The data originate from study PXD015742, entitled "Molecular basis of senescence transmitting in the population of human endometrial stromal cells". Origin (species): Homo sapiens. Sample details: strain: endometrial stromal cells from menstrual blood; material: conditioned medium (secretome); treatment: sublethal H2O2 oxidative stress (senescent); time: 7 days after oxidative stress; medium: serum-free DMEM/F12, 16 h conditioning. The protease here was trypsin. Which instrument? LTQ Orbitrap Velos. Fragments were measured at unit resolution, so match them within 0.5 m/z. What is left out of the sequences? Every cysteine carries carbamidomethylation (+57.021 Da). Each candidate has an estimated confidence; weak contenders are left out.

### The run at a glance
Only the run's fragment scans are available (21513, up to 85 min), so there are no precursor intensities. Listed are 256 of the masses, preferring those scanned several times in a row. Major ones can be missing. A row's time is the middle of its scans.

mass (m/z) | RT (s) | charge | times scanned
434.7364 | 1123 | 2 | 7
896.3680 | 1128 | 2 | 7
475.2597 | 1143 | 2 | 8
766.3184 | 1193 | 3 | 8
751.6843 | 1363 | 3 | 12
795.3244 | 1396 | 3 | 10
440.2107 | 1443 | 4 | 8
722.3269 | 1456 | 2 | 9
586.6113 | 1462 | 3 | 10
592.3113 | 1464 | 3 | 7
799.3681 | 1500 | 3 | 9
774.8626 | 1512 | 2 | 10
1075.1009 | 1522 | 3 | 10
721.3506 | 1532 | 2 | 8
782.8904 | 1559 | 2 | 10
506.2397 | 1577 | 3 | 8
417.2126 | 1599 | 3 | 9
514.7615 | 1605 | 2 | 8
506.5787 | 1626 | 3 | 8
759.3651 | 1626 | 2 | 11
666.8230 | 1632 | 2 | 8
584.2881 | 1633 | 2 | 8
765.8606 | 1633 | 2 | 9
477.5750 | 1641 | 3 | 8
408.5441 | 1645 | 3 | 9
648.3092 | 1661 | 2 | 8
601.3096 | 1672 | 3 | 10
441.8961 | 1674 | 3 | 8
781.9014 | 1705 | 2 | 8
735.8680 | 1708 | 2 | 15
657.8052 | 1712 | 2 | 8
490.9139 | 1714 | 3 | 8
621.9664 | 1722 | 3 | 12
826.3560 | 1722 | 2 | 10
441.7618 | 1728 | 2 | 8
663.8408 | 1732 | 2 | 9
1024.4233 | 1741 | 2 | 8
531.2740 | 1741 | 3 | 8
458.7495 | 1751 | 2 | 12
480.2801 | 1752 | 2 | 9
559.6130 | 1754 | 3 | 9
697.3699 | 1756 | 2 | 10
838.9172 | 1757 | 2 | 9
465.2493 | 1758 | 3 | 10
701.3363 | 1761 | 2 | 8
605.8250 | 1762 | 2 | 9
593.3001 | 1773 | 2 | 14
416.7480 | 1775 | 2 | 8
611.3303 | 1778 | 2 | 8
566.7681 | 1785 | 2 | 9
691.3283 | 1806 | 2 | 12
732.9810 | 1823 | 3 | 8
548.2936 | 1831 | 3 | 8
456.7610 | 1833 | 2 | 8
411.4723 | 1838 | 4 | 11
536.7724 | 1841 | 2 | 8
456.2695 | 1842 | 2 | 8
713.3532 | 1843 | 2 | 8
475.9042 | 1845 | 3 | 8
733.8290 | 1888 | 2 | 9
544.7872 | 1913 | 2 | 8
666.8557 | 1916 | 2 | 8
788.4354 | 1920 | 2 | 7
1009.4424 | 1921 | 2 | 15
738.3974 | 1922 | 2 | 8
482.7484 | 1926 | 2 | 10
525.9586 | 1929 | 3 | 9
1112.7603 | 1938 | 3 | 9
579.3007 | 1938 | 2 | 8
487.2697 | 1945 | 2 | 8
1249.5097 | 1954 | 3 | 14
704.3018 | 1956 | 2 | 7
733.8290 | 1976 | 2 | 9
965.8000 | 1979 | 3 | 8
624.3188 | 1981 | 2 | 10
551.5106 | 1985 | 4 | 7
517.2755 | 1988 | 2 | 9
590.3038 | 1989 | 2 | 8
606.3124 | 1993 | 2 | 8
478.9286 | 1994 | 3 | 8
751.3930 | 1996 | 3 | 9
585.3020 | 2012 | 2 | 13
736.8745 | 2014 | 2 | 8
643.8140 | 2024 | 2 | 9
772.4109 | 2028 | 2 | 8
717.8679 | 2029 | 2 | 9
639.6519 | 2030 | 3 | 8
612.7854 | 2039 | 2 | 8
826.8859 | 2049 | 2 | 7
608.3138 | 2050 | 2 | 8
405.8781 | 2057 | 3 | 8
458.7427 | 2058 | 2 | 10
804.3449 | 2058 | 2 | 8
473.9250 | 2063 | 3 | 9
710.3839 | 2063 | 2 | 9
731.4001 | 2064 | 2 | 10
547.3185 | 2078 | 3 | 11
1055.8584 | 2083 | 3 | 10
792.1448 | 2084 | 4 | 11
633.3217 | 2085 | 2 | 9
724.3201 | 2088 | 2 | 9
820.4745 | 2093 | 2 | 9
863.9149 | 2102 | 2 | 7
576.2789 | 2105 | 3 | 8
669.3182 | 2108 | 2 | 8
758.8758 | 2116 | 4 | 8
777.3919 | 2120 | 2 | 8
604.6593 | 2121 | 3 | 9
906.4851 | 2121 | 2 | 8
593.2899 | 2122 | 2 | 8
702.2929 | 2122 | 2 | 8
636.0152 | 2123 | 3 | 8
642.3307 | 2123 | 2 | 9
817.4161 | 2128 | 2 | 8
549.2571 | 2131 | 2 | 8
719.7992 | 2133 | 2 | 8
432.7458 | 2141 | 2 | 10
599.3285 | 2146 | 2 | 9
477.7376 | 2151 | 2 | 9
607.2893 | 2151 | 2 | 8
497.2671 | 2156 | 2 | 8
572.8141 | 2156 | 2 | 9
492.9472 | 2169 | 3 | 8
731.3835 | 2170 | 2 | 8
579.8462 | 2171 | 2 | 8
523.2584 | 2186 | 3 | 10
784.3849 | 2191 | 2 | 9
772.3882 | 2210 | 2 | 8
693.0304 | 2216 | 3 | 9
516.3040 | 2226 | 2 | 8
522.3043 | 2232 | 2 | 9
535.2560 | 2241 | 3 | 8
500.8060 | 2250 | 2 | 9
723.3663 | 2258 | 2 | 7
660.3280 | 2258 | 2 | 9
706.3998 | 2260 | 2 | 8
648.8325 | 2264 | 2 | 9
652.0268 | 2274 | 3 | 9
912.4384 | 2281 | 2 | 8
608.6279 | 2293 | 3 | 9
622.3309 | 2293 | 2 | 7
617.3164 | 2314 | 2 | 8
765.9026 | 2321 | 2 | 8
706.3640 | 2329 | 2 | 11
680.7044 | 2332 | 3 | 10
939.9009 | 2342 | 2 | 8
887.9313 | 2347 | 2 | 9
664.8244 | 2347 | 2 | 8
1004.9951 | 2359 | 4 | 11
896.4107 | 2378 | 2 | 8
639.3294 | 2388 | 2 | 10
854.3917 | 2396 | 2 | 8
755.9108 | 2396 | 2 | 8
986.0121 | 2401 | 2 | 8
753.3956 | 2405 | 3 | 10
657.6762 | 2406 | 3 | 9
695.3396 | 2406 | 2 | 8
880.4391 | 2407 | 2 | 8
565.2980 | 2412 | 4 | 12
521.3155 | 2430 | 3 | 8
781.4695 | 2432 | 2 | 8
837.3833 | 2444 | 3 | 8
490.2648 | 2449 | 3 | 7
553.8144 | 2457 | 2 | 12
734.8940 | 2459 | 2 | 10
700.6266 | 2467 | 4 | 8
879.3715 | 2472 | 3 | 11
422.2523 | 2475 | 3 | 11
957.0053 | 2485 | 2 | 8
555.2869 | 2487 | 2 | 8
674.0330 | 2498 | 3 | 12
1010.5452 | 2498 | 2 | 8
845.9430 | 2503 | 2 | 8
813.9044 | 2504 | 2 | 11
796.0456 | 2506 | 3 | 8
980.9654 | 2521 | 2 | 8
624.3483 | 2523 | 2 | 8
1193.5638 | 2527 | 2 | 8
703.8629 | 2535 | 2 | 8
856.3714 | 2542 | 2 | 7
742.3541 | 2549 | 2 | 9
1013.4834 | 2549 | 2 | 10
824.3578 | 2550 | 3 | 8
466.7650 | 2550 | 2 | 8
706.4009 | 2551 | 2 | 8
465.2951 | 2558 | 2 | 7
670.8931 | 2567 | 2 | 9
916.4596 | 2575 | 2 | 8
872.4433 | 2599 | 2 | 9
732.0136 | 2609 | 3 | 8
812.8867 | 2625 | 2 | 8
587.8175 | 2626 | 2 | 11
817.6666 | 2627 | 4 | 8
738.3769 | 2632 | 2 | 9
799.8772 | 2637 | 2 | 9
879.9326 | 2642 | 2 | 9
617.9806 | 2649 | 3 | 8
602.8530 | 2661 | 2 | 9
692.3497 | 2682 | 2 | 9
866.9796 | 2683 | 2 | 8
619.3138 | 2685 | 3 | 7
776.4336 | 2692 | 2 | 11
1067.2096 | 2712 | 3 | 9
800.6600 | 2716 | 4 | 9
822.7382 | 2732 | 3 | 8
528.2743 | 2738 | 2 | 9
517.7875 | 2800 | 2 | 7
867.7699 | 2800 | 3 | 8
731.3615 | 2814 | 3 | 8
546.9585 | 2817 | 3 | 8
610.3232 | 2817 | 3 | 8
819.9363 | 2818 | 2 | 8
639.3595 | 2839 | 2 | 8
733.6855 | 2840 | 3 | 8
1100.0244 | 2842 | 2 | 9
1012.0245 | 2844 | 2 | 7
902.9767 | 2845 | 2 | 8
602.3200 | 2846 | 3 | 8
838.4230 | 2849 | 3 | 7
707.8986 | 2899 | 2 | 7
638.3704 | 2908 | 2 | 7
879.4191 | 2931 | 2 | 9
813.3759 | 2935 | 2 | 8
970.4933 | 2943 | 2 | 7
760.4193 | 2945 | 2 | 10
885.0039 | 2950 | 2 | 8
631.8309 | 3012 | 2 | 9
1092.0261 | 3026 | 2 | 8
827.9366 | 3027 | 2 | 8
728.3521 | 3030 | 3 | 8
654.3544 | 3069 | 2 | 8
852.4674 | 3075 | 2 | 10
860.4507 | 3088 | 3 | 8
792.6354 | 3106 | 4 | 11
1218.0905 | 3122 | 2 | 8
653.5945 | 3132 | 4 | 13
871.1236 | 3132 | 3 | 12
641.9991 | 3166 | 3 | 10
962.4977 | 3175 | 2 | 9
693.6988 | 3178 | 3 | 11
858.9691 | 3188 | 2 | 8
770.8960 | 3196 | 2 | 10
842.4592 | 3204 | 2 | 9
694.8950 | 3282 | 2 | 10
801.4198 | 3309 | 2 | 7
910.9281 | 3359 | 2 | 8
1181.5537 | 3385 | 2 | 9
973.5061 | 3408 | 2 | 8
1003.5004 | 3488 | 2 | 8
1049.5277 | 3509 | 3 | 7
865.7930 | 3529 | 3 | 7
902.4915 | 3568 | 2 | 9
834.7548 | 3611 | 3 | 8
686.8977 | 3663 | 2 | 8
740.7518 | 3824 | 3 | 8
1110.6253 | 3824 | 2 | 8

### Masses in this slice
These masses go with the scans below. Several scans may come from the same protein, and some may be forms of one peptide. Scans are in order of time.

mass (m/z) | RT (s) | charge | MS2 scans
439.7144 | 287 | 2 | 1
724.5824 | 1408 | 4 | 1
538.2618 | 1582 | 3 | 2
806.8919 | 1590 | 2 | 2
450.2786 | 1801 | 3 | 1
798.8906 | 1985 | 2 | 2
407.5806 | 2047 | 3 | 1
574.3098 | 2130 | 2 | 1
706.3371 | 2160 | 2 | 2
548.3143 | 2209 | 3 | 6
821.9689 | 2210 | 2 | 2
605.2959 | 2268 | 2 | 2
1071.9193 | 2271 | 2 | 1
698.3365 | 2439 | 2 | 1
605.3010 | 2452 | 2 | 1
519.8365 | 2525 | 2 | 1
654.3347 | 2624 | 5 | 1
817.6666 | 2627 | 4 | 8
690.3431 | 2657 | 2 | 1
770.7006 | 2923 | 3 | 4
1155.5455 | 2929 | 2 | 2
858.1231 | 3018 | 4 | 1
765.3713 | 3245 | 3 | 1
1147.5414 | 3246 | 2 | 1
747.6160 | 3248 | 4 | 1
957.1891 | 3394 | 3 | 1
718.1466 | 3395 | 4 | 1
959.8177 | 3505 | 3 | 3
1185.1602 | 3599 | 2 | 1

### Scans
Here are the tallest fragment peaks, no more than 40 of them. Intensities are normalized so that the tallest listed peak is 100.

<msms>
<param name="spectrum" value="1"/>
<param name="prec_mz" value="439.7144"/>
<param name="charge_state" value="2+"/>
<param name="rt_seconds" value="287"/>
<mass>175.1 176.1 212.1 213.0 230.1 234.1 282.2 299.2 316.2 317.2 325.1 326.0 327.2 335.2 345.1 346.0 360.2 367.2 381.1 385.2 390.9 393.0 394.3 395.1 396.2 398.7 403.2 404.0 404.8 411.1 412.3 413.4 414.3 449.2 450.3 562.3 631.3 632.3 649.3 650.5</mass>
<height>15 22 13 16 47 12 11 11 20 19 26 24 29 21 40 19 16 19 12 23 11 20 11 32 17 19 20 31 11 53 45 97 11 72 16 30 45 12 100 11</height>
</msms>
Fragment assignments: {"b2-H2O": 212.1, "b2-NH3": 213.0, "b2": 230.1, "y2": 234.1, "b3-H2O": 299.2, "y3": 335.2, "y4": 449.2, "y4 isotope": 450.3, "y5": 562.3, "y6": 649.3, "y6 isotope": 650.5}
Possible identities:
- DNSINTSK (confident, 99%)
Source protein: Versican core protein (VCAN, P13611)

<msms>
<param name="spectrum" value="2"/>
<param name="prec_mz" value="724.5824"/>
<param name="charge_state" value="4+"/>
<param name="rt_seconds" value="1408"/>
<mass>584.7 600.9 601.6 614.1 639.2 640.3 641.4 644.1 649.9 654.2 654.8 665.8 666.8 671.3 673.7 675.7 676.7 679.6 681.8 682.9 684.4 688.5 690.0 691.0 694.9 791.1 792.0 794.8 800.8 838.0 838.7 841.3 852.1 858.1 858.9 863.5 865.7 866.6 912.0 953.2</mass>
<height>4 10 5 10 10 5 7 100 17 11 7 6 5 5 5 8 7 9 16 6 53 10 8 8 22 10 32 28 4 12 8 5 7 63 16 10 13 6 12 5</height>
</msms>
Fragment assignments: {"b8-H2O": 841.3}
Possible identities:
- VQVEM[Oxidation]GAQVLDVNMDDGMLDGPSAMTR (unlikely, 15%)
- VQVEMGAQVLDVNMDDGM[Oxidation]LDGPSAMTR (unlikely, 15%)
- VQVEMGAQVLDVNM[Oxidation]DDGMLDGPSAMTR (unlikely, 10%)
- VQVEMGAQVLDVNMDDGMLDGPSAM[Oxidation]TR (unlikely, 10%)
These differ only in where the modification sits.
Source protein: Methionine synthase (MTR, Q99707), if the peptide is right

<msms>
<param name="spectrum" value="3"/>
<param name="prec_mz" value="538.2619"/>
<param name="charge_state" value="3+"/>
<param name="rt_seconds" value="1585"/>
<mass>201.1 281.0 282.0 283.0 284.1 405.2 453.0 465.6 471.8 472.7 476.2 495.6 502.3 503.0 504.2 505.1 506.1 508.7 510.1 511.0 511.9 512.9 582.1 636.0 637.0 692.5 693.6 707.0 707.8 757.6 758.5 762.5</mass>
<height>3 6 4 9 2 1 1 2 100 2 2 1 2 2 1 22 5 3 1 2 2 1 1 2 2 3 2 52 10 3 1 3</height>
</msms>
Fragment assignments: {"b5": 471.8, "b5 isotope": 472.7, "y5": 636.0, "y6": 707.0, "y6 isotope": 707.8}
Possible identities:
- GDIDAM[Oxidation]ISSAKSM[Oxidation]VR (probable, 85%)
Source protein: Laminin subunit alpha-3 (LAMA3, Q16787)

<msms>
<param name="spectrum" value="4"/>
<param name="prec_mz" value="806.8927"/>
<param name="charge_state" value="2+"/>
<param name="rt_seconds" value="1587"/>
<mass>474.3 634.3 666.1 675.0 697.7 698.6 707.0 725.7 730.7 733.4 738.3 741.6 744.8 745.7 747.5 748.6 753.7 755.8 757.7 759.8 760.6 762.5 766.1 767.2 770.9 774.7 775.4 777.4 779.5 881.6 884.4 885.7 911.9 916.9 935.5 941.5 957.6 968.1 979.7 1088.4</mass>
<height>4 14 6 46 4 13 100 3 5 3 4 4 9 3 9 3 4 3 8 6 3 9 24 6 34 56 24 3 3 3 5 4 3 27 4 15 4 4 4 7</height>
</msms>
Fragment assignments: {"y4": 474.3, "y5": 634.3, "y12 2+": 707.0, "y6": 747.5, "y6 isotope": 748.6, "y13 2+": 757.7, "y7": 884.4, "y8": 941.5, "y9": 1088.4}
Possible identities:
- VTPNLM[Oxidation]GHLCGNQR (confident, 99%)
Source protein: Extracellular matrix protein 1 (ECM1, Q16610)

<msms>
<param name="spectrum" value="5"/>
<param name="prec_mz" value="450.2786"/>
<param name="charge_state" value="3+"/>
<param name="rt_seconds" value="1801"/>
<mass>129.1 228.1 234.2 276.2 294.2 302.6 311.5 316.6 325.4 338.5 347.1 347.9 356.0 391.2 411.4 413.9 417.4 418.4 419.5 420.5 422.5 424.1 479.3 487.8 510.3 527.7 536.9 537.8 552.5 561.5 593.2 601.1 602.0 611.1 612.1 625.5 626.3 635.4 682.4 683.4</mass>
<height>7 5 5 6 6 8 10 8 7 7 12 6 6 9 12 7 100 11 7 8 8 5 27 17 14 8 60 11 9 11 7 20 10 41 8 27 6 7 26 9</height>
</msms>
Fragment assignments: {"y1-H2O": 129.1, "b2": 228.1, "y2": 234.2, "y3": 347.1, "b8-H2O 2+": 411.4, "b8 2+": 420.5, "y4": 510.3, "y10-H2O 2+": 552.5, "y10 2+": 561.5, "y5 or y11 2+": 611.1, "y6": 682.4, "y6 isotope": 683.4}
Possible identities:
- KVKPTLATYLSK (confident, 99%)
Source protein: Secreted frizzled-related protein 4 (SFRP4, Q6FHJ7)

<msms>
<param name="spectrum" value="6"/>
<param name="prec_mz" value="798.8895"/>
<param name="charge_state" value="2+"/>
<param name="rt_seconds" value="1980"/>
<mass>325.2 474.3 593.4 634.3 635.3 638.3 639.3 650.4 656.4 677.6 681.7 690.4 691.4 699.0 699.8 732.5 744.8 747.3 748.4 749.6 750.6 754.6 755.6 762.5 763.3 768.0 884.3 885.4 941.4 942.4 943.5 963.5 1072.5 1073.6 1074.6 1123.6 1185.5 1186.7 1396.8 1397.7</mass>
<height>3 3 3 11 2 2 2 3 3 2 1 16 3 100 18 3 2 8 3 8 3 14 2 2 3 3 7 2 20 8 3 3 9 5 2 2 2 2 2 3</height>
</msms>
Relative to scan 4, this peptide measures about 16.01 Da lighter. Shared peaks include that scan's y4, y5, y6, y7 and y8. Moved by the same mass, divided by the ion's charge: that scan's y9 to 1072.5, y12 2+ to 699.0, y13 2+ to 749.6.
Fragment assignments: {"y4": 474.3, "y10 2+": 593.4, "y5": 634.3, "y5 isotope": 635.3, "b6-H2O": 638.3, "b6-NH3": 639.3, "y11 2+": 650.4, "b6": 656.4, "y12 2+": 699.0, "y6": 747.3, "y6 isotope": 748.4, "y13 2+": 749.6, "y7": 884.3, "y7 isotope": 885.4, "y8": 941.4, "y8 isotope": 942.4, "b9": 963.5, "y9": 1072.5, "y9 isotope": 1073.6, "y10": 1185.5}
Possible identities:
- VTPNLMGHLCGNQR (confident, 99%)
Source protein: Extracellular matrix protein 1 (ECM1, Q16610)

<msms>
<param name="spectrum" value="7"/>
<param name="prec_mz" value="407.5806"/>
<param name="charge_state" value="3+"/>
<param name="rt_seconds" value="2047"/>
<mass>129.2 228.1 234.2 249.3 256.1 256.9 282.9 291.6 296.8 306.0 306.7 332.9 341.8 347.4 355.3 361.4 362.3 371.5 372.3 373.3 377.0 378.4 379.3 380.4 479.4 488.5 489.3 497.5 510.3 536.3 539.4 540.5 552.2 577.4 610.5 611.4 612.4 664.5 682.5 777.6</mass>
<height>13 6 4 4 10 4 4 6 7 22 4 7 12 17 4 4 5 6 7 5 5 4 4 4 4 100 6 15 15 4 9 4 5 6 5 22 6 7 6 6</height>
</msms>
Against scan 5, this peptide measures about 128.09 Da lighter. Recurring here: scan 5's y2, y3, y4 and y6. Shifted by that mass, divided by the ion's charge: that scan's y10 2+ to 497.5 (y9 2+ here).
Fragment assignments: {"y1-H2O": 129.2, "b2": 228.1, "y2": 234.2, "y4 2+": 256.1, "b6 2+": 306.0, "y6 2+": 341.8, "y3": 347.4, "y9-H2O 2+": 488.5, "y9 2+": 497.5, "y4": 510.3, "b5": 539.4, "b5 isotope": 540.5, "b6": 610.5, "y5": 611.4, "y5 isotope": 612.4, "y6": 682.5}
Possible identities:
- VKPTLATYLSK (confident, 99%)
Source protein: Secreted frizzled-related protein 4 (SFRP4, Q6FHJ7)

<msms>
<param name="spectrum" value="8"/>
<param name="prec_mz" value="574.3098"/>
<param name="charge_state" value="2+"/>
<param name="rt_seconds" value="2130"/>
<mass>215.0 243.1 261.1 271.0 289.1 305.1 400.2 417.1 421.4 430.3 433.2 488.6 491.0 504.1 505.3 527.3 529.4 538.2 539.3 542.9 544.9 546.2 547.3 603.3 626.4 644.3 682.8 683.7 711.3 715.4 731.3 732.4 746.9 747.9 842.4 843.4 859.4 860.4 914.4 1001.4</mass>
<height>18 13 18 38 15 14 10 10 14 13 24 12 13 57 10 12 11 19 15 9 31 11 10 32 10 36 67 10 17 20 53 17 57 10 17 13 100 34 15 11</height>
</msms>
Fragment assignments: {"y2-H2O": 243.1, "y2": 261.1, "y3-NH3": 400.2, "b4 or y3": 417.1, "b5": 504.1, "y4-H2O": 527.3, "b6": 603.3, "y5": 644.3, "y6": 731.3, "y6 isotope": 732.4, "y7-H2O": 842.4, "y7": 860.4, "b9": 1001.4}
Possible identities:
- TVSESVQRNK (confident, 99%)
Source protein: T-cell activation Rho GTPase-activating protein (TAGAP, Q8N103)

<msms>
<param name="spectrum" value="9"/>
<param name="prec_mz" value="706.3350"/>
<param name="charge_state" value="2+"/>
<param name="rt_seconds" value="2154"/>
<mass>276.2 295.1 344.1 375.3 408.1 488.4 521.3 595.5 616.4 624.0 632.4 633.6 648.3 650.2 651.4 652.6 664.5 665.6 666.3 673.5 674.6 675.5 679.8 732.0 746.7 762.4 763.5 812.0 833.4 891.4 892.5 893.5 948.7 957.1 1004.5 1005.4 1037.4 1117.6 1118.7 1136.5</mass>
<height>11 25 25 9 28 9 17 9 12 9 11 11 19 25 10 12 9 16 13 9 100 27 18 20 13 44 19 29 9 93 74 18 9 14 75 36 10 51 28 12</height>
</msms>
Fragment assignments: {"y2": 276.2, "b2": 295.1, "y3": 375.3, "b3": 408.1, "y4": 488.4, "b4": 521.3, "y5": 648.3, "b5": 650.2, "b5 isotope": 651.4, "y6": 762.4, "y6 isotope": 763.5, "y7": 891.4, "y8": 1004.5, "y8 isotope": 1005.4, "b8": 1037.4, "y9": 1117.6, "y9 isotope": 1118.7, "b9": 1136.5}
Possible identities:
- M[Oxidation]M[Oxidation]LLENCLVEK (confident, 99%)
Source protein: Secreted frizzled-related protein 4 (SFRP4, Q6FHJ7)

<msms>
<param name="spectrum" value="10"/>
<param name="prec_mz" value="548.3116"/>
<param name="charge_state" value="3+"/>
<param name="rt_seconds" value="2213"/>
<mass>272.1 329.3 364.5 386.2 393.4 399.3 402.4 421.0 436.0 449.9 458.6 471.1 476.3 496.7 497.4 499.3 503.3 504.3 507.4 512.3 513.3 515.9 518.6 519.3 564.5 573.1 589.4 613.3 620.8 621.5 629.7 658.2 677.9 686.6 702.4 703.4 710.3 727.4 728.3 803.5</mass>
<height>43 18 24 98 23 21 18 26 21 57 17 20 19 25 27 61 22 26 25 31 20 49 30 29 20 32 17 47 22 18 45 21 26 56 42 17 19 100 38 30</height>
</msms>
Fragment assignments: {"y2": 272.1, "b3": 329.3, "y3": 386.2, "b7-H2O 2+": 393.4, "b7 2+": 402.4, "y7 2+": 421.0, "b8-H2O 2+": 449.9, "y8 2+": 471.1, "y4": 499.3, "b9 2+": 515.9, "b10 2+": 573.1, "b5": 589.4, "y5": 613.3, "b11 2+": 629.7, "y11 2+": 658.2, "b12 2+": 686.6, "b6": 702.4, "b6 isotope": 703.4, "y6": 727.4, "y6 isotope": 728.3, "b7": 803.5}
Possible identities:
- LSKPYITINNLNPR (confident, 99%)
Source protein: Pregnancy-specific beta-1-glycoprotein 4 (PSG4, Q00888)

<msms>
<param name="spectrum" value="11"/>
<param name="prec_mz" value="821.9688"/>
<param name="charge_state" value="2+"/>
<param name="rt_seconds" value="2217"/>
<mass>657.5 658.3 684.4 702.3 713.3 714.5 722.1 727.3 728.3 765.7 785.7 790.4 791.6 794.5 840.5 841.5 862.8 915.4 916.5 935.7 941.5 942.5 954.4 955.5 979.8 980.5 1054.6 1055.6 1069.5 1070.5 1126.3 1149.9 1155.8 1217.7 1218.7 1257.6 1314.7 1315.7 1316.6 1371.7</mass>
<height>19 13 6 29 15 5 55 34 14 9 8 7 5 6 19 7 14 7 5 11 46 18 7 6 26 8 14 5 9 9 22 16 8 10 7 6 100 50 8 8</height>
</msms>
Fragment assignments: {"b6-H2O": 684.4, "b6": 702.3, "y12 2+": 722.1, "y6": 727.3, "y6 isotope": 728.3, "y13 2+": 765.7, "y7": 840.5, "y7 isotope": 841.5, "b8": 916.5, "y8": 941.5, "y8 isotope": 942.5, "y9": 1054.6, "y9 isotope": 1055.6, "y10": 1217.7, "y10 isotope": 1218.7, "b11": 1257.6, "y11": 1314.7, "y11 isotope": 1315.7, "b12": 1371.7}
Possible identities:
- LSKPYITINNLNPR (confident, 99%)
Source protein: Pregnancy-specific beta-1-glycoprotein 4 (PSG4, Q00888)

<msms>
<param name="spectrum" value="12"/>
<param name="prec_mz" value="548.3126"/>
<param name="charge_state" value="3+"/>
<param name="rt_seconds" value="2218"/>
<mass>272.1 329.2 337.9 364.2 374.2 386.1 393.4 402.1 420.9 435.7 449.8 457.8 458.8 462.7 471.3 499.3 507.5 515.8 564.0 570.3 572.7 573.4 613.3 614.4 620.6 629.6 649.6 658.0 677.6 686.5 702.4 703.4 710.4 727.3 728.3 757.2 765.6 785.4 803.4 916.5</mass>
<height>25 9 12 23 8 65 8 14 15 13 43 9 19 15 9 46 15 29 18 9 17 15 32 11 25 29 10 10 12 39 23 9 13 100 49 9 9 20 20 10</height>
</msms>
The same precursor as scan 10 and at about the same time. Recurring here: that scan's y2, y3, y4, y5, y6, y7 2+, y8 2+ and y11 2+.
Fragment assignments: {"y2": 272.1, "b3": 329.2, "y6 2+": 364.2, "y3": 386.1, "b7-H2O 2+": 393.4, "b7 2+": 402.1, "y7 2+": 420.9, "b8-H2O 2+": 449.8, "b8 2+": 458.8, "y8 2+": 471.3, "y4": 499.3, "b9 2+": 515.8, "b10 2+": 572.7, "y5": 613.3, "y5 isotope": 614.4, "b11 2+": 629.6, "y11 2+": 658.0, "b12 2+": 686.5, "b6": 702.4, "b6 isotope": 703.4, "y6": 727.3, "y6 isotope": 728.3, "y13 2+": 765.6, "b7-H2O": 785.4, "b7": 803.4, "b8": 916.5}
Possible identities:
- LSKPYITINNLNPR (confident, 99%)
Source protein: Pregnancy-specific beta-1-glycoprotein 4 (PSG4, Q00888)

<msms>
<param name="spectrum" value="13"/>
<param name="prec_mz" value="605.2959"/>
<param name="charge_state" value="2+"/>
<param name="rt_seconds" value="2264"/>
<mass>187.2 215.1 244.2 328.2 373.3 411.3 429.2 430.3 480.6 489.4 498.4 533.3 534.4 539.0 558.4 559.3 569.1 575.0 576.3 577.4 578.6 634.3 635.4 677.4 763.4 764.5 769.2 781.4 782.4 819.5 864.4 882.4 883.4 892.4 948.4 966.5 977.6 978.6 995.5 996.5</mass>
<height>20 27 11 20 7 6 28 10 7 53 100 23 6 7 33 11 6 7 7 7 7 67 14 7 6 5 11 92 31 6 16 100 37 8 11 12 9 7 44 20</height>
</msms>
Fragment assignments: {"a2": 187.2, "b2": 215.1, "y2": 244.2, "b3": 328.2, "y3": 373.3, "b4-H2O": 411.3, "b4": 429.2, "b4 isotope": 430.3, "y8 2+": 498.4, "y4": 533.3, "y4 isotope": 534.4, "y9-H2O 2+": 539.0, "b5-H2O": 558.4, "b5-H2O isotope": 559.3, "b5": 576.3, "y5": 634.3, "y5 isotope": 635.4, "b6": 677.4, "y6-H2O": 763.4, "y6": 781.4, "y6 isotope": 782.4, "b7-H2O": 819.5, "y7-H2O": 864.4, "y7": 882.4, "y7 isotope": 883.4, "b8-H2O": 948.4, "b8": 966.5, "y8-H2O": 977.6, "y8-H2O isotope": 978.6, "y8": 995.5, "y8 isotope": 996.5}
Possible identities:
- DVLTFTCEPK (confident, 99%)
Source protein: Pregnancy-specific beta-1-glycoprotein 4 (PSG4, Q00888)

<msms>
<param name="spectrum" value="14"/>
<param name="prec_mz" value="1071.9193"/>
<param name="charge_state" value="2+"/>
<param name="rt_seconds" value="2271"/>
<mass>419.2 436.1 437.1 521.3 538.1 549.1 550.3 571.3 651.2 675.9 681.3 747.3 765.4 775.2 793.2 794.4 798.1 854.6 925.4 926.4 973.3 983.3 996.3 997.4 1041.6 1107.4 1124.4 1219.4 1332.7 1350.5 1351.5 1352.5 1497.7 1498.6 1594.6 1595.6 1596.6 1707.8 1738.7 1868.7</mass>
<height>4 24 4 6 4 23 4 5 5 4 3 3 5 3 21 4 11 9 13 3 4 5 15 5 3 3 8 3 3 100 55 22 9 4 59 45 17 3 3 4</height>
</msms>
Fragment assignments: {"b3": 436.1, "b3 isotope": 437.1, "b4": 549.1, "b4 isotope": 550.3, "y11 2+": 675.9, "y6-H2O": 747.3, "b6-H2O": 775.2, "b6": 793.2, "b6 isotope": 794.4, "y13 2+": 798.1, "y14 2+": 854.6, "y7": 925.4, "y7 isotope": 926.4, "y8": 996.3, "y8 isotope": 997.4, "y9-NH3": 1107.4, "y9": 1124.4, "y11": 1350.5, "y11 isotope": 1351.5, "y12": 1497.7, "y12 isotope": 1498.6, "y13": 1594.6, "y13 isotope": 1595.6, "y14": 1707.8, "b14": 1738.7}
Possible identities:
- CCDLPFPEQACCAEEEK (confident, 99%)
Source protein: Extracellular matrix protein 1 (ECM1, Q16610)

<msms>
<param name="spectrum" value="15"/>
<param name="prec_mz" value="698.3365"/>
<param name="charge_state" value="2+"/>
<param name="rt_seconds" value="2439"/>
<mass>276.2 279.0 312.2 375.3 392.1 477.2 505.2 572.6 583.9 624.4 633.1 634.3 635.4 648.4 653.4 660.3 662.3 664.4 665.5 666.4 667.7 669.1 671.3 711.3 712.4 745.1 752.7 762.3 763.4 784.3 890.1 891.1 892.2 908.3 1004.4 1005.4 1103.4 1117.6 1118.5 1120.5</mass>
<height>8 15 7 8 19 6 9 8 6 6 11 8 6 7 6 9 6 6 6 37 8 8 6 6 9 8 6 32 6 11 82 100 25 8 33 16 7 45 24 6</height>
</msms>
Against scan 9, this peptide measures about 16.00 Da lighter. The peaks in common include scan 9's y2, y3, y5, y6, y8 and y9. Moved by the same mass: that scan's b2 to 279.0, b3 to 392.1, b4 to 505.2, b9 to 1120.5.
Fragment assignments: {"y2": 276.2, "b2": 279.0, "y3": 375.3, "b3": 392.1, "a4": 477.2, "b4": 505.2, "y10 2+": 633.1, "y5": 648.4, "y6": 762.3, "y6 isotope": 763.4, "b7": 908.3, "y8": 1004.4, "y8 isotope": 1005.4, "b9-NH3": 1103.4, "y9": 1117.6, "y9 isotope": 1118.5, "b9": 1120.5}
Possible identities:
- MM[Oxidation]LLENCLVEK (likely, 70%)
- M[Oxidation]MLLENCLVEK (unlikely, 30%)
These differ only in where the modification sits.
Source protein: Secreted frizzled-related protein 4 (SFRP4, Q6FHJ7)

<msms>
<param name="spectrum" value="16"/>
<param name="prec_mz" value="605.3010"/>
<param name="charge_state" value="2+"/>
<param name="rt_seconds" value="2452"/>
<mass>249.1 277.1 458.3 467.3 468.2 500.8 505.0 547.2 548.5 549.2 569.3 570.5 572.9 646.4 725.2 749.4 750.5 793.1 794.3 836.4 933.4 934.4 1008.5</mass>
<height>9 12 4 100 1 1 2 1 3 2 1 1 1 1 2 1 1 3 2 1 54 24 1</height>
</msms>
Fragment assignments: {"a2": 249.1, "b2": 277.1, "y7-H2O 2+": 458.3, "y7 2+": 467.3, "y8 2+": 548.5, "y7": 933.4, "y7 isotope": 934.4}
Possible identities:
- IYPSFTYYR (confident, 99%)
Source protein: Pregnancy-specific beta-1-glycoprotein 4 (PSG4, Q00888) (or a close relative)

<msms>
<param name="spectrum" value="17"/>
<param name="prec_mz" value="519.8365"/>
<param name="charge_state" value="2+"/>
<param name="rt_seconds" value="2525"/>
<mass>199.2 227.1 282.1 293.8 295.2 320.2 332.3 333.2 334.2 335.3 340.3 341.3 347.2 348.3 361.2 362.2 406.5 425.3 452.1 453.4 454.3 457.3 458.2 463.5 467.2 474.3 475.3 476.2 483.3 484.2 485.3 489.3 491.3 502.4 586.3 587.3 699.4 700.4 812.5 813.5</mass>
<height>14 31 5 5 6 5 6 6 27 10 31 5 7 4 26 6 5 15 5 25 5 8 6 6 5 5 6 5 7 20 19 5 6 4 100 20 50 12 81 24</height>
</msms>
Fragment assignments: {"a2": 199.2, "b2": 227.1, "y5 2+": 293.8, "b3": 340.3, "a4": 425.3, "b4": 453.4, "b4 isotope": 454.3, "y8 2+": 463.5, "y4": 489.3, "y5": 586.3, "y5 isotope": 587.3, "y6": 699.4, "y6 isotope": 700.4, "y7": 812.5, "y7 isotope": 813.5}
Possible identities:
- ILILPNVTR (confident, 99%)
Source protein: Pregnancy-specific beta-1-glycoprotein 4 (PSG4, Q00888)

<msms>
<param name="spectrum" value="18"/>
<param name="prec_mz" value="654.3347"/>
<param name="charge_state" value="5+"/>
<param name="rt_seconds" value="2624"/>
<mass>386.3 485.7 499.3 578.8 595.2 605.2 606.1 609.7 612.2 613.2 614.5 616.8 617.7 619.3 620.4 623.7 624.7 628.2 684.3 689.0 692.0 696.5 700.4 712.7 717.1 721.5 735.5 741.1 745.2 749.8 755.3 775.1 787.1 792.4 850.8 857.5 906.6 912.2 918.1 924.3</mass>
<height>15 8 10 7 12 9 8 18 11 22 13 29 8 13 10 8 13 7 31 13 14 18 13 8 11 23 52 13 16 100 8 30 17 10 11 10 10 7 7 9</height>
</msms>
Fragment assignments: {"y3": 386.3, "y4": 499.3, "y5": 613.2, "b8-NH3": 628.2, "b14 2+": 696.5, "y6": 700.4, "y14 2+": 749.8}
Possible identities:
- DGTGGVTGHFTFTLHLETPKPSISSSNLNPR (probable, 90%)
Source protein: Pregnancy-specific beta-1-glycoprotein 4 (PSG4, Q00888)

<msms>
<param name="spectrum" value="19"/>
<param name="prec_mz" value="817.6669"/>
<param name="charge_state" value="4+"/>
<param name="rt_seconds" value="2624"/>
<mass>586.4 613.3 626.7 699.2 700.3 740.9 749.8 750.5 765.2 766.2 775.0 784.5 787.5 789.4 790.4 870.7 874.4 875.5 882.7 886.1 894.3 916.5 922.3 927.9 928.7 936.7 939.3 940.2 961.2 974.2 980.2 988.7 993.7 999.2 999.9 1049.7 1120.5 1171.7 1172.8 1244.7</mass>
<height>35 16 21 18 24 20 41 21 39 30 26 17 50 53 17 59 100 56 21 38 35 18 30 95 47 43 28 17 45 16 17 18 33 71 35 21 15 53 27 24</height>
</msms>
Fragment assignments: {"y11 2+": 586.4, "y5": 613.3, "y17 3+": 626.7, "y13 2+": 699.2, "y6": 700.3, "b15 2+": 765.2, "y7": 787.5, "y16 2+": 870.7, "y8": 874.4, "y8 isotope": 875.5, "b17 2+ or b26 3+": 886.1, "y24 3+": 894.3, "b18 2+": 936.7, "y17 2+": 939.3, "y26 3+": 961.2, "y27 3+": 980.2, "y28 3+": 999.2, "b29 3+": 999.9, "y11": 1171.7, "y11 isotope": 1172.8}
Possible identities:
- DGTGGVTGHFTFTLHLETPKPSISSSNLNPR (confident, 99%)
Source protein: Pregnancy-specific beta-1-glycoprotein 4 (PSG4, Q00888)

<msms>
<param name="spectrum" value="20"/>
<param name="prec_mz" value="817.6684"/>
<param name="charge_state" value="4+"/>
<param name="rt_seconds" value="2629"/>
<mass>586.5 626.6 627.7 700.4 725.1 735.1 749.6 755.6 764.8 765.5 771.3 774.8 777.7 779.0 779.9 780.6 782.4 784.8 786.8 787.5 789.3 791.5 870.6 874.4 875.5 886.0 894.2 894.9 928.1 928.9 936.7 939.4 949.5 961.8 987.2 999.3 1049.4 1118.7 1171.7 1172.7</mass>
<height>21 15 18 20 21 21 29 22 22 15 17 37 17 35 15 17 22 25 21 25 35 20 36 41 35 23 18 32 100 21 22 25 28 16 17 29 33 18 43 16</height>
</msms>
Same precursor as scan 19 and at about the same time. The peaks in common include scan 19's y6, y7, y8, y11, y11 2+, y16 2+, y17 2+ and y17 3+.
Fragment assignments: {"y11 2+": 586.5, "y17 3+": 626.6, "y6": 700.4, "y14 2+": 749.6, "b15 2+": 764.8, "y21 3+": 780.6, "b9": 782.4, "y7": 787.5, "y16 2+": 870.6, "y8": 874.4, "b17 2+ or b26 3+": 886.0, "y25 3+": 928.1, "b18 2+": 936.7, "y17 2+": 939.4, "b28 3+": 961.8, "b20 2+": 1049.4, "y11": 1171.7, "y11 isotope": 1172.7}
Possible identities:
- DGTGGVTGHFTFTLHLETPKPSISSSNLNPR (confident, 99%)
Source protein: Pregnancy-specific beta-1-glycoprotein 4 (PSG4, Q00888)

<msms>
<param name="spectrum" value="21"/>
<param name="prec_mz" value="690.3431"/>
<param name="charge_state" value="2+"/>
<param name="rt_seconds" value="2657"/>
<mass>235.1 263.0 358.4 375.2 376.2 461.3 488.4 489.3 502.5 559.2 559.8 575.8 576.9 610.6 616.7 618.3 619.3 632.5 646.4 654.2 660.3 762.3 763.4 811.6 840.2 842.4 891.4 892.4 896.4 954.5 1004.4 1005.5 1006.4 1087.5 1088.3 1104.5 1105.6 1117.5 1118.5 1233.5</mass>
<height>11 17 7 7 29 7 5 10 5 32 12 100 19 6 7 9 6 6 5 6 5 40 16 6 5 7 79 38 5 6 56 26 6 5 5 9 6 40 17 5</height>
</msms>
Compared with scan 9, this peptide measures about 31.98 Da lighter. The peaks in common include that scan's y3, y4, y6, y7, y8 and y9. Moved by the same mass: that scan's b2 to 263.0, b3 to 376.2, b4 to 489.3, b5 to 618.3, b9 to 1104.5.
Fragment assignments: {"a2": 235.1, "b2": 263.0, "y3": 375.2, "b3": 376.2, "a4": 461.3, "y4": 488.4, "b4": 489.3, "y9 2+": 559.2, "b5": 618.3, "y6": 762.3, "y6 isotope": 763.4, "y7": 891.4, "y8": 1004.4, "b9-NH3": 1087.5, "b9": 1104.5, "b9 isotope": 1105.6, "y9": 1117.5, "y9 isotope": 1118.5, "b10": 1233.5}
Possible identities:
- MMLLENCLVEK (confident, 99%)
Source protein: Secreted frizzled-related protein 4 (SFRP4, Q6FHJ7)

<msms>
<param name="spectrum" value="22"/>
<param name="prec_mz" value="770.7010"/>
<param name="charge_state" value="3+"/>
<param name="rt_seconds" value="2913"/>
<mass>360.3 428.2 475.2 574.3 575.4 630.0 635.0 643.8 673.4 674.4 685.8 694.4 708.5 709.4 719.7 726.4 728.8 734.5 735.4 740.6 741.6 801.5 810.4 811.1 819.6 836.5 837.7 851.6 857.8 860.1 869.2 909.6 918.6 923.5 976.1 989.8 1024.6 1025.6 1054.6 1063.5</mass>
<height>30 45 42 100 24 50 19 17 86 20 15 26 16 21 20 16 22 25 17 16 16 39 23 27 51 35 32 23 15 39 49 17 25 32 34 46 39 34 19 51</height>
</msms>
Fragment assignments: {"y3": 360.3, "y4": 475.2, "y5": 574.3, "y5 isotope": 575.4, "b10-H2O 2+": 635.0, "b10 2+": 643.8, "y6": 673.4, "y6 isotope": 674.4, "b11 2+": 694.4, "y17 3+": 709.4, "y12 2+": 719.7, "b13-H2O 2+": 810.4, "b13 2+": 819.6, "y7": 836.5, "y14 2+": 857.8, "b14-H2O 2+": 860.1, "b14 2+": 869.2, "b15-H2O 2+": 909.6, "b15 2+": 918.6, "y8": 923.5, "b16 2+": 976.1, "y16 2+": 989.8, "y9": 1024.6, "y17 2+": 1063.5}
Possible identities:
- GQM[Oxidation]TYLYHYITSYVVDGQR (confident, 99%)
Source protein: Pregnancy-specific beta-1-glycoprotein 4 (PSG4, Q00888)

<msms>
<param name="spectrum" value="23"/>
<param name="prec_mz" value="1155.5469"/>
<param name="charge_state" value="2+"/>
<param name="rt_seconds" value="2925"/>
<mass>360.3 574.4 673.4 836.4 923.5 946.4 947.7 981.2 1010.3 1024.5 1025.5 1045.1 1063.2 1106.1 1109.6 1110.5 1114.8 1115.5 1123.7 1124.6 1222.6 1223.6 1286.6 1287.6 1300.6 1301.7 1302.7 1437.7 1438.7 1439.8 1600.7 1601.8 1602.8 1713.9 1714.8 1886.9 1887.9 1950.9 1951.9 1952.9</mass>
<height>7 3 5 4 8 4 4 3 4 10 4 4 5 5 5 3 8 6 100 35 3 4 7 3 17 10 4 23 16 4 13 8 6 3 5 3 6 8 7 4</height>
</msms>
Same neutral mass as scan 22, at another charge and at about the same time. Shared peaks include scan 22's y3, y5, y6, y7, y8, y9 and y17 2+.
Fragment assignments: {"y3": 360.3, "y5": 574.4, "y6": 673.4, "y7": 836.4, "y8": 923.5, "b8": 1010.3, "y9": 1024.5, "y9 isotope": 1025.5, "y17 2+": 1063.2, "b10": 1286.6, "b10 isotope": 1287.6, "y11": 1300.6, "y11 isotope": 1301.7, "y12": 1437.7, "y12 isotope": 1438.7, "y13": 1600.7, "y13 isotope": 1601.8, "y14": 1713.9, "b16": 1950.9, "b16 isotope": 1951.9}
Possible identities:
- GQM[Oxidation]TYLYHYITSYVVDGQR (confident, 99%)
Source protein: Pregnancy-specific beta-1-glycoprotein 4 (PSG4, Q00888)

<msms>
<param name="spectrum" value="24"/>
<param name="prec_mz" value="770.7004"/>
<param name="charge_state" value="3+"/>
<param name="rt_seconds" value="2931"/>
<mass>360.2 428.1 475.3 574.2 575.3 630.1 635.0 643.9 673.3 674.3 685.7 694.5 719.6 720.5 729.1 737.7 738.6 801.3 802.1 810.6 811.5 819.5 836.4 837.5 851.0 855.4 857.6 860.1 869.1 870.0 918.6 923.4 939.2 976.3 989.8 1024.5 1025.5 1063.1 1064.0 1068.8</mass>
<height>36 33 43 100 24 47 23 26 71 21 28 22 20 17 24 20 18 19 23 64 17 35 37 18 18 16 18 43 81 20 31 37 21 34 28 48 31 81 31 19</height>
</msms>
Same neutral mass as scan 23, in a different charge state and at about the same time. Recurring here: scan 23's y3, y5, y6, y7, y8, y9 and y17 2+.
Fragment assignments: {"y3": 360.2, "y4": 475.3, "y5": 574.2, "y5 isotope": 575.3, "b10-H2O 2+": 635.0, "b10 2+": 643.9, "y6": 673.3, "y6 isotope": 674.3, "b11 2+": 694.5, "y12 2+": 719.6, "b12-H2O 2+": 729.1, "b12 2+": 737.7, "y13 2+": 801.3, "b13 2+": 819.5, "y7": 836.4, "y7 isotope": 837.5, "b7-H2O": 855.4, "y14 2+": 857.6, "b14 2+": 869.1, "b15 2+": 918.6, "y8": 923.4, "y15 2+": 939.2, "b16 2+": 976.3, "y16 2+": 989.8, "y9": 1024.5, "y9 isotope": 1025.5, "y17 2+": 1063.1, "b18 2+": 1068.8}
Possible identities:
- GQM[Oxidation]TYLYHYITSYVVDGQR (confident, 99%)
Source protein: Pregnancy-specific beta-1-glycoprotein 4 (PSG4, Q00888)

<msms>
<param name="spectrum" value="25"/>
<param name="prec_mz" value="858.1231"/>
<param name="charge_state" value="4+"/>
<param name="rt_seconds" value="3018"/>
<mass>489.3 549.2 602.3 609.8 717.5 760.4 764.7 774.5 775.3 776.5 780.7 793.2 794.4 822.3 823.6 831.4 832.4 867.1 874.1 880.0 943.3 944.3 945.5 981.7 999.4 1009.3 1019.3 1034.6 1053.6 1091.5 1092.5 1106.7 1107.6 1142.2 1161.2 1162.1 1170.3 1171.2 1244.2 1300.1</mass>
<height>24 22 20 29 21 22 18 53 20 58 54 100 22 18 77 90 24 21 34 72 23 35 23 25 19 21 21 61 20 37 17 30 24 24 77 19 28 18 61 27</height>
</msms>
Fragment assignments: {"y4": 489.3, "b4": 549.2, "y5": 602.3, "y6 or y12 2+": 717.5, "b6": 793.2, "b6 isotope": 794.4, "y7": 831.4, "y7 isotope": 832.4, "y22 3+": 880.0, "y8": 944.3, "y8 isotope": 945.5, "b8": 1019.3, "y9": 1091.5, "y9 isotope": 1092.5, "y18 2+": 1106.7, "y19 2+": 1142.2, "b19 2+": 1170.3, "b21 2+": 1300.1}
Possible identities:
- CCDLPFPEQACCAEEEKLTFINDLCGPR (probable, 90%)
Source protein: Extracellular matrix protein 1 (ECM1, Q16610)

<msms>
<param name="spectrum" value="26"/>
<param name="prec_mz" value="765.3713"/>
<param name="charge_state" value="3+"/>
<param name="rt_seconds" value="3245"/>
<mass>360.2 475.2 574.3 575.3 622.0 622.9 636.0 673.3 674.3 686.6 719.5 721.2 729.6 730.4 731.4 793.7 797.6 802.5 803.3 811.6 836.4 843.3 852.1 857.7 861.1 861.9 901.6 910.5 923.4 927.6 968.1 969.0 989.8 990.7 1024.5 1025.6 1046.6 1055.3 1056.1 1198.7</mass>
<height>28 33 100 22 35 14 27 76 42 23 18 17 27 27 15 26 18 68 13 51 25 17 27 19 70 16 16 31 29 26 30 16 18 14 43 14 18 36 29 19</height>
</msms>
Compared with scan 23, this peptide measures about 15.99 Da lighter. Shared peaks include scan 23's y3, y5, y6, y7, y8 and y9. Shifted by that mass, divided by the ion's charge: that scan's y17 2+ to 1055.3.
Fragment assignments: {"y3": 360.2, "y4": 475.2, "y5": 574.3, "y5 isotope": 575.3, "b10 2+": 636.0, "y6": 673.3, "y6 isotope": 674.3, "b11 2+": 686.6, "y12 2+": 719.5, "b13-H2O 2+": 802.5, "b13 2+": 811.6, "y7": 836.4, "b14-H2O 2+": 852.1, "y14 2+": 857.7, "b14 2+": 861.1, "b15-H2O 2+": 901.6, "b15 2+": 910.5, "y8": 923.4, "b16 2+": 968.1, "y16 2+": 989.8, "y9": 1024.5, "y9 isotope": 1025.6, "y17 2+": 1055.3}
Possible identities:
- GQMTYLYHYITSYVVDGQR (confident, 99%)
Source protein: Pregnancy-specific beta-1-glycoprotein 4 (PSG4, Q00888)

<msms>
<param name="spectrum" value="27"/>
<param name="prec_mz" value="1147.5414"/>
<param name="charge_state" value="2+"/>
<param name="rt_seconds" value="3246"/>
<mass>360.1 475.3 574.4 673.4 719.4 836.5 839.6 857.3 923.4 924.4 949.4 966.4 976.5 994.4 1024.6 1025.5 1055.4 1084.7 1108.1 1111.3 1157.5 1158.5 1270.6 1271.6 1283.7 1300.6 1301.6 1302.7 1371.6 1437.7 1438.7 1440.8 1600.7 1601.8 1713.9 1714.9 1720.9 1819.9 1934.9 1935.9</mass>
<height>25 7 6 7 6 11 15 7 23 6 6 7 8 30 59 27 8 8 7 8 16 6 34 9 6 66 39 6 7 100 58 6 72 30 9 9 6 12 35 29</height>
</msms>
The same neutral mass as scan 26, in a different charge state and at about the same time. Recurring here: scan 26's y4, y5, y6, y7, y8, y9, y12 2+ and y17 2+.
Fragment assignments: {"y3": 360.1, "y4": 475.3, "y5": 574.4, "y6": 673.4, "y12 2+": 719.4, "y7": 836.5, "b7": 857.3, "y8": 923.4, "y8 isotope": 924.4, "a8": 966.4, "b8-H2O": 976.5, "b8": 994.4, "y9": 1024.6, "y9 isotope": 1025.5, "y17 2+": 1055.4, "b9": 1157.5, "b9 isotope": 1158.5, "b10": 1270.6, "b10 isotope": 1271.6, "y11-NH3": 1283.7, "y11": 1300.6, "y11 isotope": 1301.6, "b11": 1371.6, "y12": 1437.7, "y12 isotope": 1438.7, "b12-H2O": 1440.8, "y13": 1600.7, "y13 isotope": 1601.8, "y14": 1713.9, "y14 isotope": 1714.9, "b14": 1720.9, "b15": 1819.9, "b16": 1934.9, "b16 isotope": 1935.9}
Possible identities:
- GQMTYLYHYITSYVVDGQR (probable, 90%)
Source protein: Pregnancy-specific beta-1-glycoprotein 4 (PSG4, Q00888)

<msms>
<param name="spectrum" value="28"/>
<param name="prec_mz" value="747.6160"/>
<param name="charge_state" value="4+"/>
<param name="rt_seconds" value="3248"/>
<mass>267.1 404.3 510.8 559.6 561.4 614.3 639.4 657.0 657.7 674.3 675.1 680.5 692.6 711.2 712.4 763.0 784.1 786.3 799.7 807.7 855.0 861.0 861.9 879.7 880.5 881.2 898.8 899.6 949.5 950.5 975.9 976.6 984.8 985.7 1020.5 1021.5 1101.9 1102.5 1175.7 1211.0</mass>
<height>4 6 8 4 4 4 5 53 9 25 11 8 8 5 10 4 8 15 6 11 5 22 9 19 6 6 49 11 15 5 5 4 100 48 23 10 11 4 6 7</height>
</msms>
Fragment assignments: {"y3": 404.3, "b8 2+": 510.8, "b5": 639.4, "y16 3+": 657.0, "y17 3+": 680.5, "y11 2+": 692.6, "y19 3+": 784.1, "b6": 786.3, "y13 2+": 799.7, "y20 3+": 807.7, "y21 3+": 861.0, "y14 2+": 879.7, "y22 3+": 898.8, "b7": 949.5, "b7 isotope": 950.5, "y16 2+": 984.8, "b8": 1020.5, "b8 isotope": 1021.5, "y18 2+": 1101.9, "y20 2+": 1211.0}
Possible identities:
- FFLCAM[Oxidation]YAPICTLEFLHDPIKPCK (confident, 99%)
Source protein: Secreted frizzled-related protein 4 (SFRP4, Q6FHJ7)

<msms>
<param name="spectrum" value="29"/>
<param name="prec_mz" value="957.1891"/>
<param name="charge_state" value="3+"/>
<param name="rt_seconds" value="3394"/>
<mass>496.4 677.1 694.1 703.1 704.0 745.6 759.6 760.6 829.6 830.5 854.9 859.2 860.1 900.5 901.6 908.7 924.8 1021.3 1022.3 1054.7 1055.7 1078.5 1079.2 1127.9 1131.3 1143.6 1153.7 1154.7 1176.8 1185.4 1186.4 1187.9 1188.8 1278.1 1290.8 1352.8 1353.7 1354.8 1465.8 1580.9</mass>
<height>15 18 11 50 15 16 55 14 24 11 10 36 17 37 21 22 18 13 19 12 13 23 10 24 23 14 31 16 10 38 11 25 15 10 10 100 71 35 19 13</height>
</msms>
Fragment assignments: {"y3": 496.4, "y11 2+": 677.1, "b13 2+": 703.1, "b14 2+": 759.6, "y6": 829.6, "y6 isotope": 830.5, "y14 2+": 859.2, "y7": 900.5, "y7 isotope": 901.6, "y15 2+": 908.7, "b19 2+": 1021.3, "b10": 1054.7, "y18 2+": 1078.5, "y19 2+": 1127.9, "b21 2+": 1131.3, "b11": 1153.7, "b11 isotope": 1154.7, "y20 2+": 1185.4, "b22 2+": 1187.9, "y22 2+": 1278.1, "b12": 1290.8, "y11": 1352.8, "y11 isotope": 1353.7, "y12": 1465.8}
Possible identities:
- VSEGKDVLLLVHNLPQNLAGYIWYK (confident, 99%)
Source protein: Pregnancy-specific beta-1-glycoprotein 4 (PSG4, Q00888) (or a close relative)

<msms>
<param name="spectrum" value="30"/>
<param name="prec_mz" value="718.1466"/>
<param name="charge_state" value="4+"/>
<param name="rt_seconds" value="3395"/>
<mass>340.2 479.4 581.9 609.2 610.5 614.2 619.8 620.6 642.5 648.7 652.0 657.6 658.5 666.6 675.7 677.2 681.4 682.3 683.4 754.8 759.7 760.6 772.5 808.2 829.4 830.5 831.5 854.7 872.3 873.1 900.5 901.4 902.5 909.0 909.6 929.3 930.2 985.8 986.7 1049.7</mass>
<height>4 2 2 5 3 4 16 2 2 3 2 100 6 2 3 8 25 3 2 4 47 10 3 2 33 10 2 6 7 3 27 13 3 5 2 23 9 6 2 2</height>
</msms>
The same neutral mass as scan 29, in a different charge state and at about the same time. Shared peaks include that scan's b14 2+, y6, y7 and y11 2+.
Fragment assignments: {"y4": 609.2, "b17 3+": 619.8, "b18 3+": 657.6, "y11 2+": 677.2, "y17 3+ or b19 3+": 681.4, "b14 2+": 759.7, "y5": 772.5, "b15 2+": 808.2, "y6": 829.4, "y6 isotope": 830.5, "y7": 900.5, "y7 isotope": 901.4, "b17 2+": 929.3, "b18 2+": 985.8, "b20 2+": 1049.7}
Possible identities:
- VSEGKDVLLLVHNLPQNLAGYIWYK (probable, 90%)
Source protein: Pregnancy-specific beta-1-glycoprotein 4 (PSG4, Q00888) (or a close relative)

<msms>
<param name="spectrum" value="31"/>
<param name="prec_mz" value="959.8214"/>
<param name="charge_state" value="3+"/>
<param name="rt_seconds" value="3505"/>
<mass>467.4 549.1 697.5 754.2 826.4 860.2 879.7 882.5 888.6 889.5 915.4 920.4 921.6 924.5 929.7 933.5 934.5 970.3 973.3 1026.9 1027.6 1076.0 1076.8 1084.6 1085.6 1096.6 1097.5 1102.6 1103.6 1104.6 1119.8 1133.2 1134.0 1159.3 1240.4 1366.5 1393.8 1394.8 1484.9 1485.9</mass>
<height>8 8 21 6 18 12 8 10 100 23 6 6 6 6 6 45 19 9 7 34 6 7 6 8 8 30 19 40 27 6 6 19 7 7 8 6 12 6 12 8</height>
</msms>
Fragment assignments: {"y7 2+": 467.4, "y11 2+": 697.5, "y12 2+": 754.2, "b8": 826.4, "y14 2+": 860.2, "y15-H2O 2+": 879.7, "b17-H2O 2+": 882.5, "y15 2+": 888.6, "y7-H2O": 915.4, "b9-H2O": 921.6, "y7": 933.5, "y7 isotope": 934.5, "y16 2+": 970.3, "b18 2+": 973.3, "y17 2+": 1026.9, "y18 2+": 1076.0, "b10-H2O": 1084.6, "b10-NH3": 1085.6, "y8": 1096.6, "y8 isotope": 1097.5, "b10": 1102.6, "b10 isotope": 1103.6, "y19 2+": 1133.2, "y21 2+": 1240.4, "y11": 1393.8, "y11 isotope": 1394.8, "b14": 1484.9, "b14 isotope": 1485.9}
Possible identities:
- SDPVTLNVLYGPDLPSIYPSFTYYR (probable, 90%)
Source protein: Pregnancy-specific beta-1-glycoprotein 4 (PSG4, Q00888) (or a close relative)

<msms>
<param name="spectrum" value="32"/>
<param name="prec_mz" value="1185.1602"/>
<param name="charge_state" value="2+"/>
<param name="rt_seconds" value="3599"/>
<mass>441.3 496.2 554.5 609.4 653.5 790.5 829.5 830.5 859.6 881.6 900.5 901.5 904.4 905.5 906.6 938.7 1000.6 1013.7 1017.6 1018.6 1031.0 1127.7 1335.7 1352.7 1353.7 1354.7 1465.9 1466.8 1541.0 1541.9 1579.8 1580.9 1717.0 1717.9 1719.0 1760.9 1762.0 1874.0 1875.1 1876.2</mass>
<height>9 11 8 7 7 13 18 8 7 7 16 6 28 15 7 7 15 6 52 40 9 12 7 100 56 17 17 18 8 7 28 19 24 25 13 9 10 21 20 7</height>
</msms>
Compared with scan 29, this peptide measures about 500.24 Da lighter. Shared peaks include scan 29's y3, y6, y7, y11 and y12. Moved by the same mass: that scan's b10 to 554.5 (b5 here), b11 to 653.5 (b6 here), b12 to 790.5 (b7 here).
Fragment assignments: {"b4": 441.3, "y3": 496.2, "b5": 554.5, "y4": 609.4, "b6": 653.5, "b7": 790.5, "y6": 829.5, "y6 isotope": 830.5, "y7": 900.5, "y7 isotope": 901.5, "b8": 904.4, "b8 isotope": 905.5, "b9-NH3": 1000.6, "y8": 1013.7, "b9": 1017.6, "b9 isotope": 1018.6, "b18 2+": 1031.0, "y9": 1127.7, "y11-NH3": 1335.7, "y11": 1352.7, "y11 isotope": 1353.7, "y12": 1465.9, "y12 isotope": 1466.8, "b14": 1541.0, "b14 isotope": 1541.9, "y13": 1579.8, "y13 isotope": 1580.9, "y14": 1717.0, "y14 isotope": 1717.9, "b16": 1760.9, "b16 isotope": 1762.0, "b17": 1874.0, "b17 isotope": 1875.1}
Possible identities:
- DVLLLVHNLPQNLAGYIWYK (confident, 99%)
Source protein: Pregnancy-specific beta-1-glycoprotein 4 (PSG4, Q00888) (or a close relative)

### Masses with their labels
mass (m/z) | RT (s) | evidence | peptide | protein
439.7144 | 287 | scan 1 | DNSINTSK | VCAN
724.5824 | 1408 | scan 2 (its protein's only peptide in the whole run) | VQVEM[Oxidation]GAQVLDVNMDDGMLDGPSAMTR (only a guess) | MTR, if the peptide is right (rests on one peptide)
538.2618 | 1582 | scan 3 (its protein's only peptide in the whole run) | GDIDAM[Oxidation]ISSAKSM[Oxidation]VR | LAMA3 (rests on one peptide)
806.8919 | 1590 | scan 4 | VTPNLM[Oxidation]GHLCGNQR | ECM1
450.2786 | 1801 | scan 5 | KVKPTLATYLSK | SFRP4
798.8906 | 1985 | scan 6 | VTPNLMGHLCGNQR | ECM1
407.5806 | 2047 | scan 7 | VKPTLATYLSK | SFRP4
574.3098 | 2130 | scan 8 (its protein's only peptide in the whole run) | TVSESVQRNK | TAGAP (rests on one peptide)
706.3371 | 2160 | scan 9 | M[Oxidation]M[Oxidation]LLENCLVEK | SFRP4
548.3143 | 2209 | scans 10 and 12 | LSKPYITINNLNPR | PSG4
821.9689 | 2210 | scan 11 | LSKPYITINNLNPR | PSG4
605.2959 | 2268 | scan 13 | DVLTFTCEPK | PSG4
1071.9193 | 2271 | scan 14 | CCDLPFPEQACCAEEEK | ECM1
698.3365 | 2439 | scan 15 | MM[Oxidation]LLENCLVEK (site uncertain) | SFRP4
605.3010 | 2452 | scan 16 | IYPSFTYYR | PSG4 (or a close relative)
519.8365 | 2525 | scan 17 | ILILPNVTR | PSG4
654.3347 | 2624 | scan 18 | DGTGGVTGHFTFTLHLETPKPSISSSNLNPR | PSG4
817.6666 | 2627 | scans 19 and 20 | DGTGGVTGHFTFTLHLETPKPSISSSNLNPR | PSG4
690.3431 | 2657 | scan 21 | MMLLENCLVEK | SFRP4
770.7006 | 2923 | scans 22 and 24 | GQM[Oxidation]TYLYHYITSYVVDGQR | PSG4
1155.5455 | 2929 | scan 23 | GQM[Oxidation]TYLYHYITSYVVDGQR | PSG4
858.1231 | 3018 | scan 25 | CCDLPFPEQACCAEEEKLTFINDLCGPR | ECM1
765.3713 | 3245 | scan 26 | GQMTYLYHYITSYVVDGQR | PSG4
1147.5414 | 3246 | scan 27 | GQMTYLYHYITSYVVDGQR | PSG4
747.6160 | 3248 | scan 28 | FFLCAM[Oxidation]YAPICTLEFLHDPIKPCK | SFRP4
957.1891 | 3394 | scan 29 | VSEGKDVLLLVHNLPQNLAGYIWYK | PSG4 (or a close relative)
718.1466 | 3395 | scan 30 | VSEGKDVLLLVHNLPQNLAGYIWYK | PSG4 (or a close relative)
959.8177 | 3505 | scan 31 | SDPVTLNVLYGPDLPSIYPSFTYYR | PSG4 (or a close relative)
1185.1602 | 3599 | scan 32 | DVLLLVHNLPQNLAGYIWYK | PSG4 (or a close relative)

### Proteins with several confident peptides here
- Scans 4, 6, 14 and 25: 3 peptides of Extracellular matrix protein 1 (ECM1, Q16610). These scans cover residues 417-430 and 449-476 of its 540 residues.
- Scans 5, 7, 9, 15, 21 and 28: 4 peptides of Secreted frizzled-related protein 4 (SFRP4, Q6FHJ7). These scans cover residues 75-98, 182-193 and 265-275 of its 346 residues.
- Scans 10, 11, 12, 13, 16, 17, 18, 19, 20, 22, 23, 24, 26, 27, 29, 30, 31 and 32: 9 peptides of Pregnancy-specific beta-1-glycoprotein 4 (PSG4, Q00888). These scans cover residues 45-88, 129-159, 239-252, 256-265, 294-302 and 321-345 of its 419 residues. 4 of the peptides could also come from a close relative.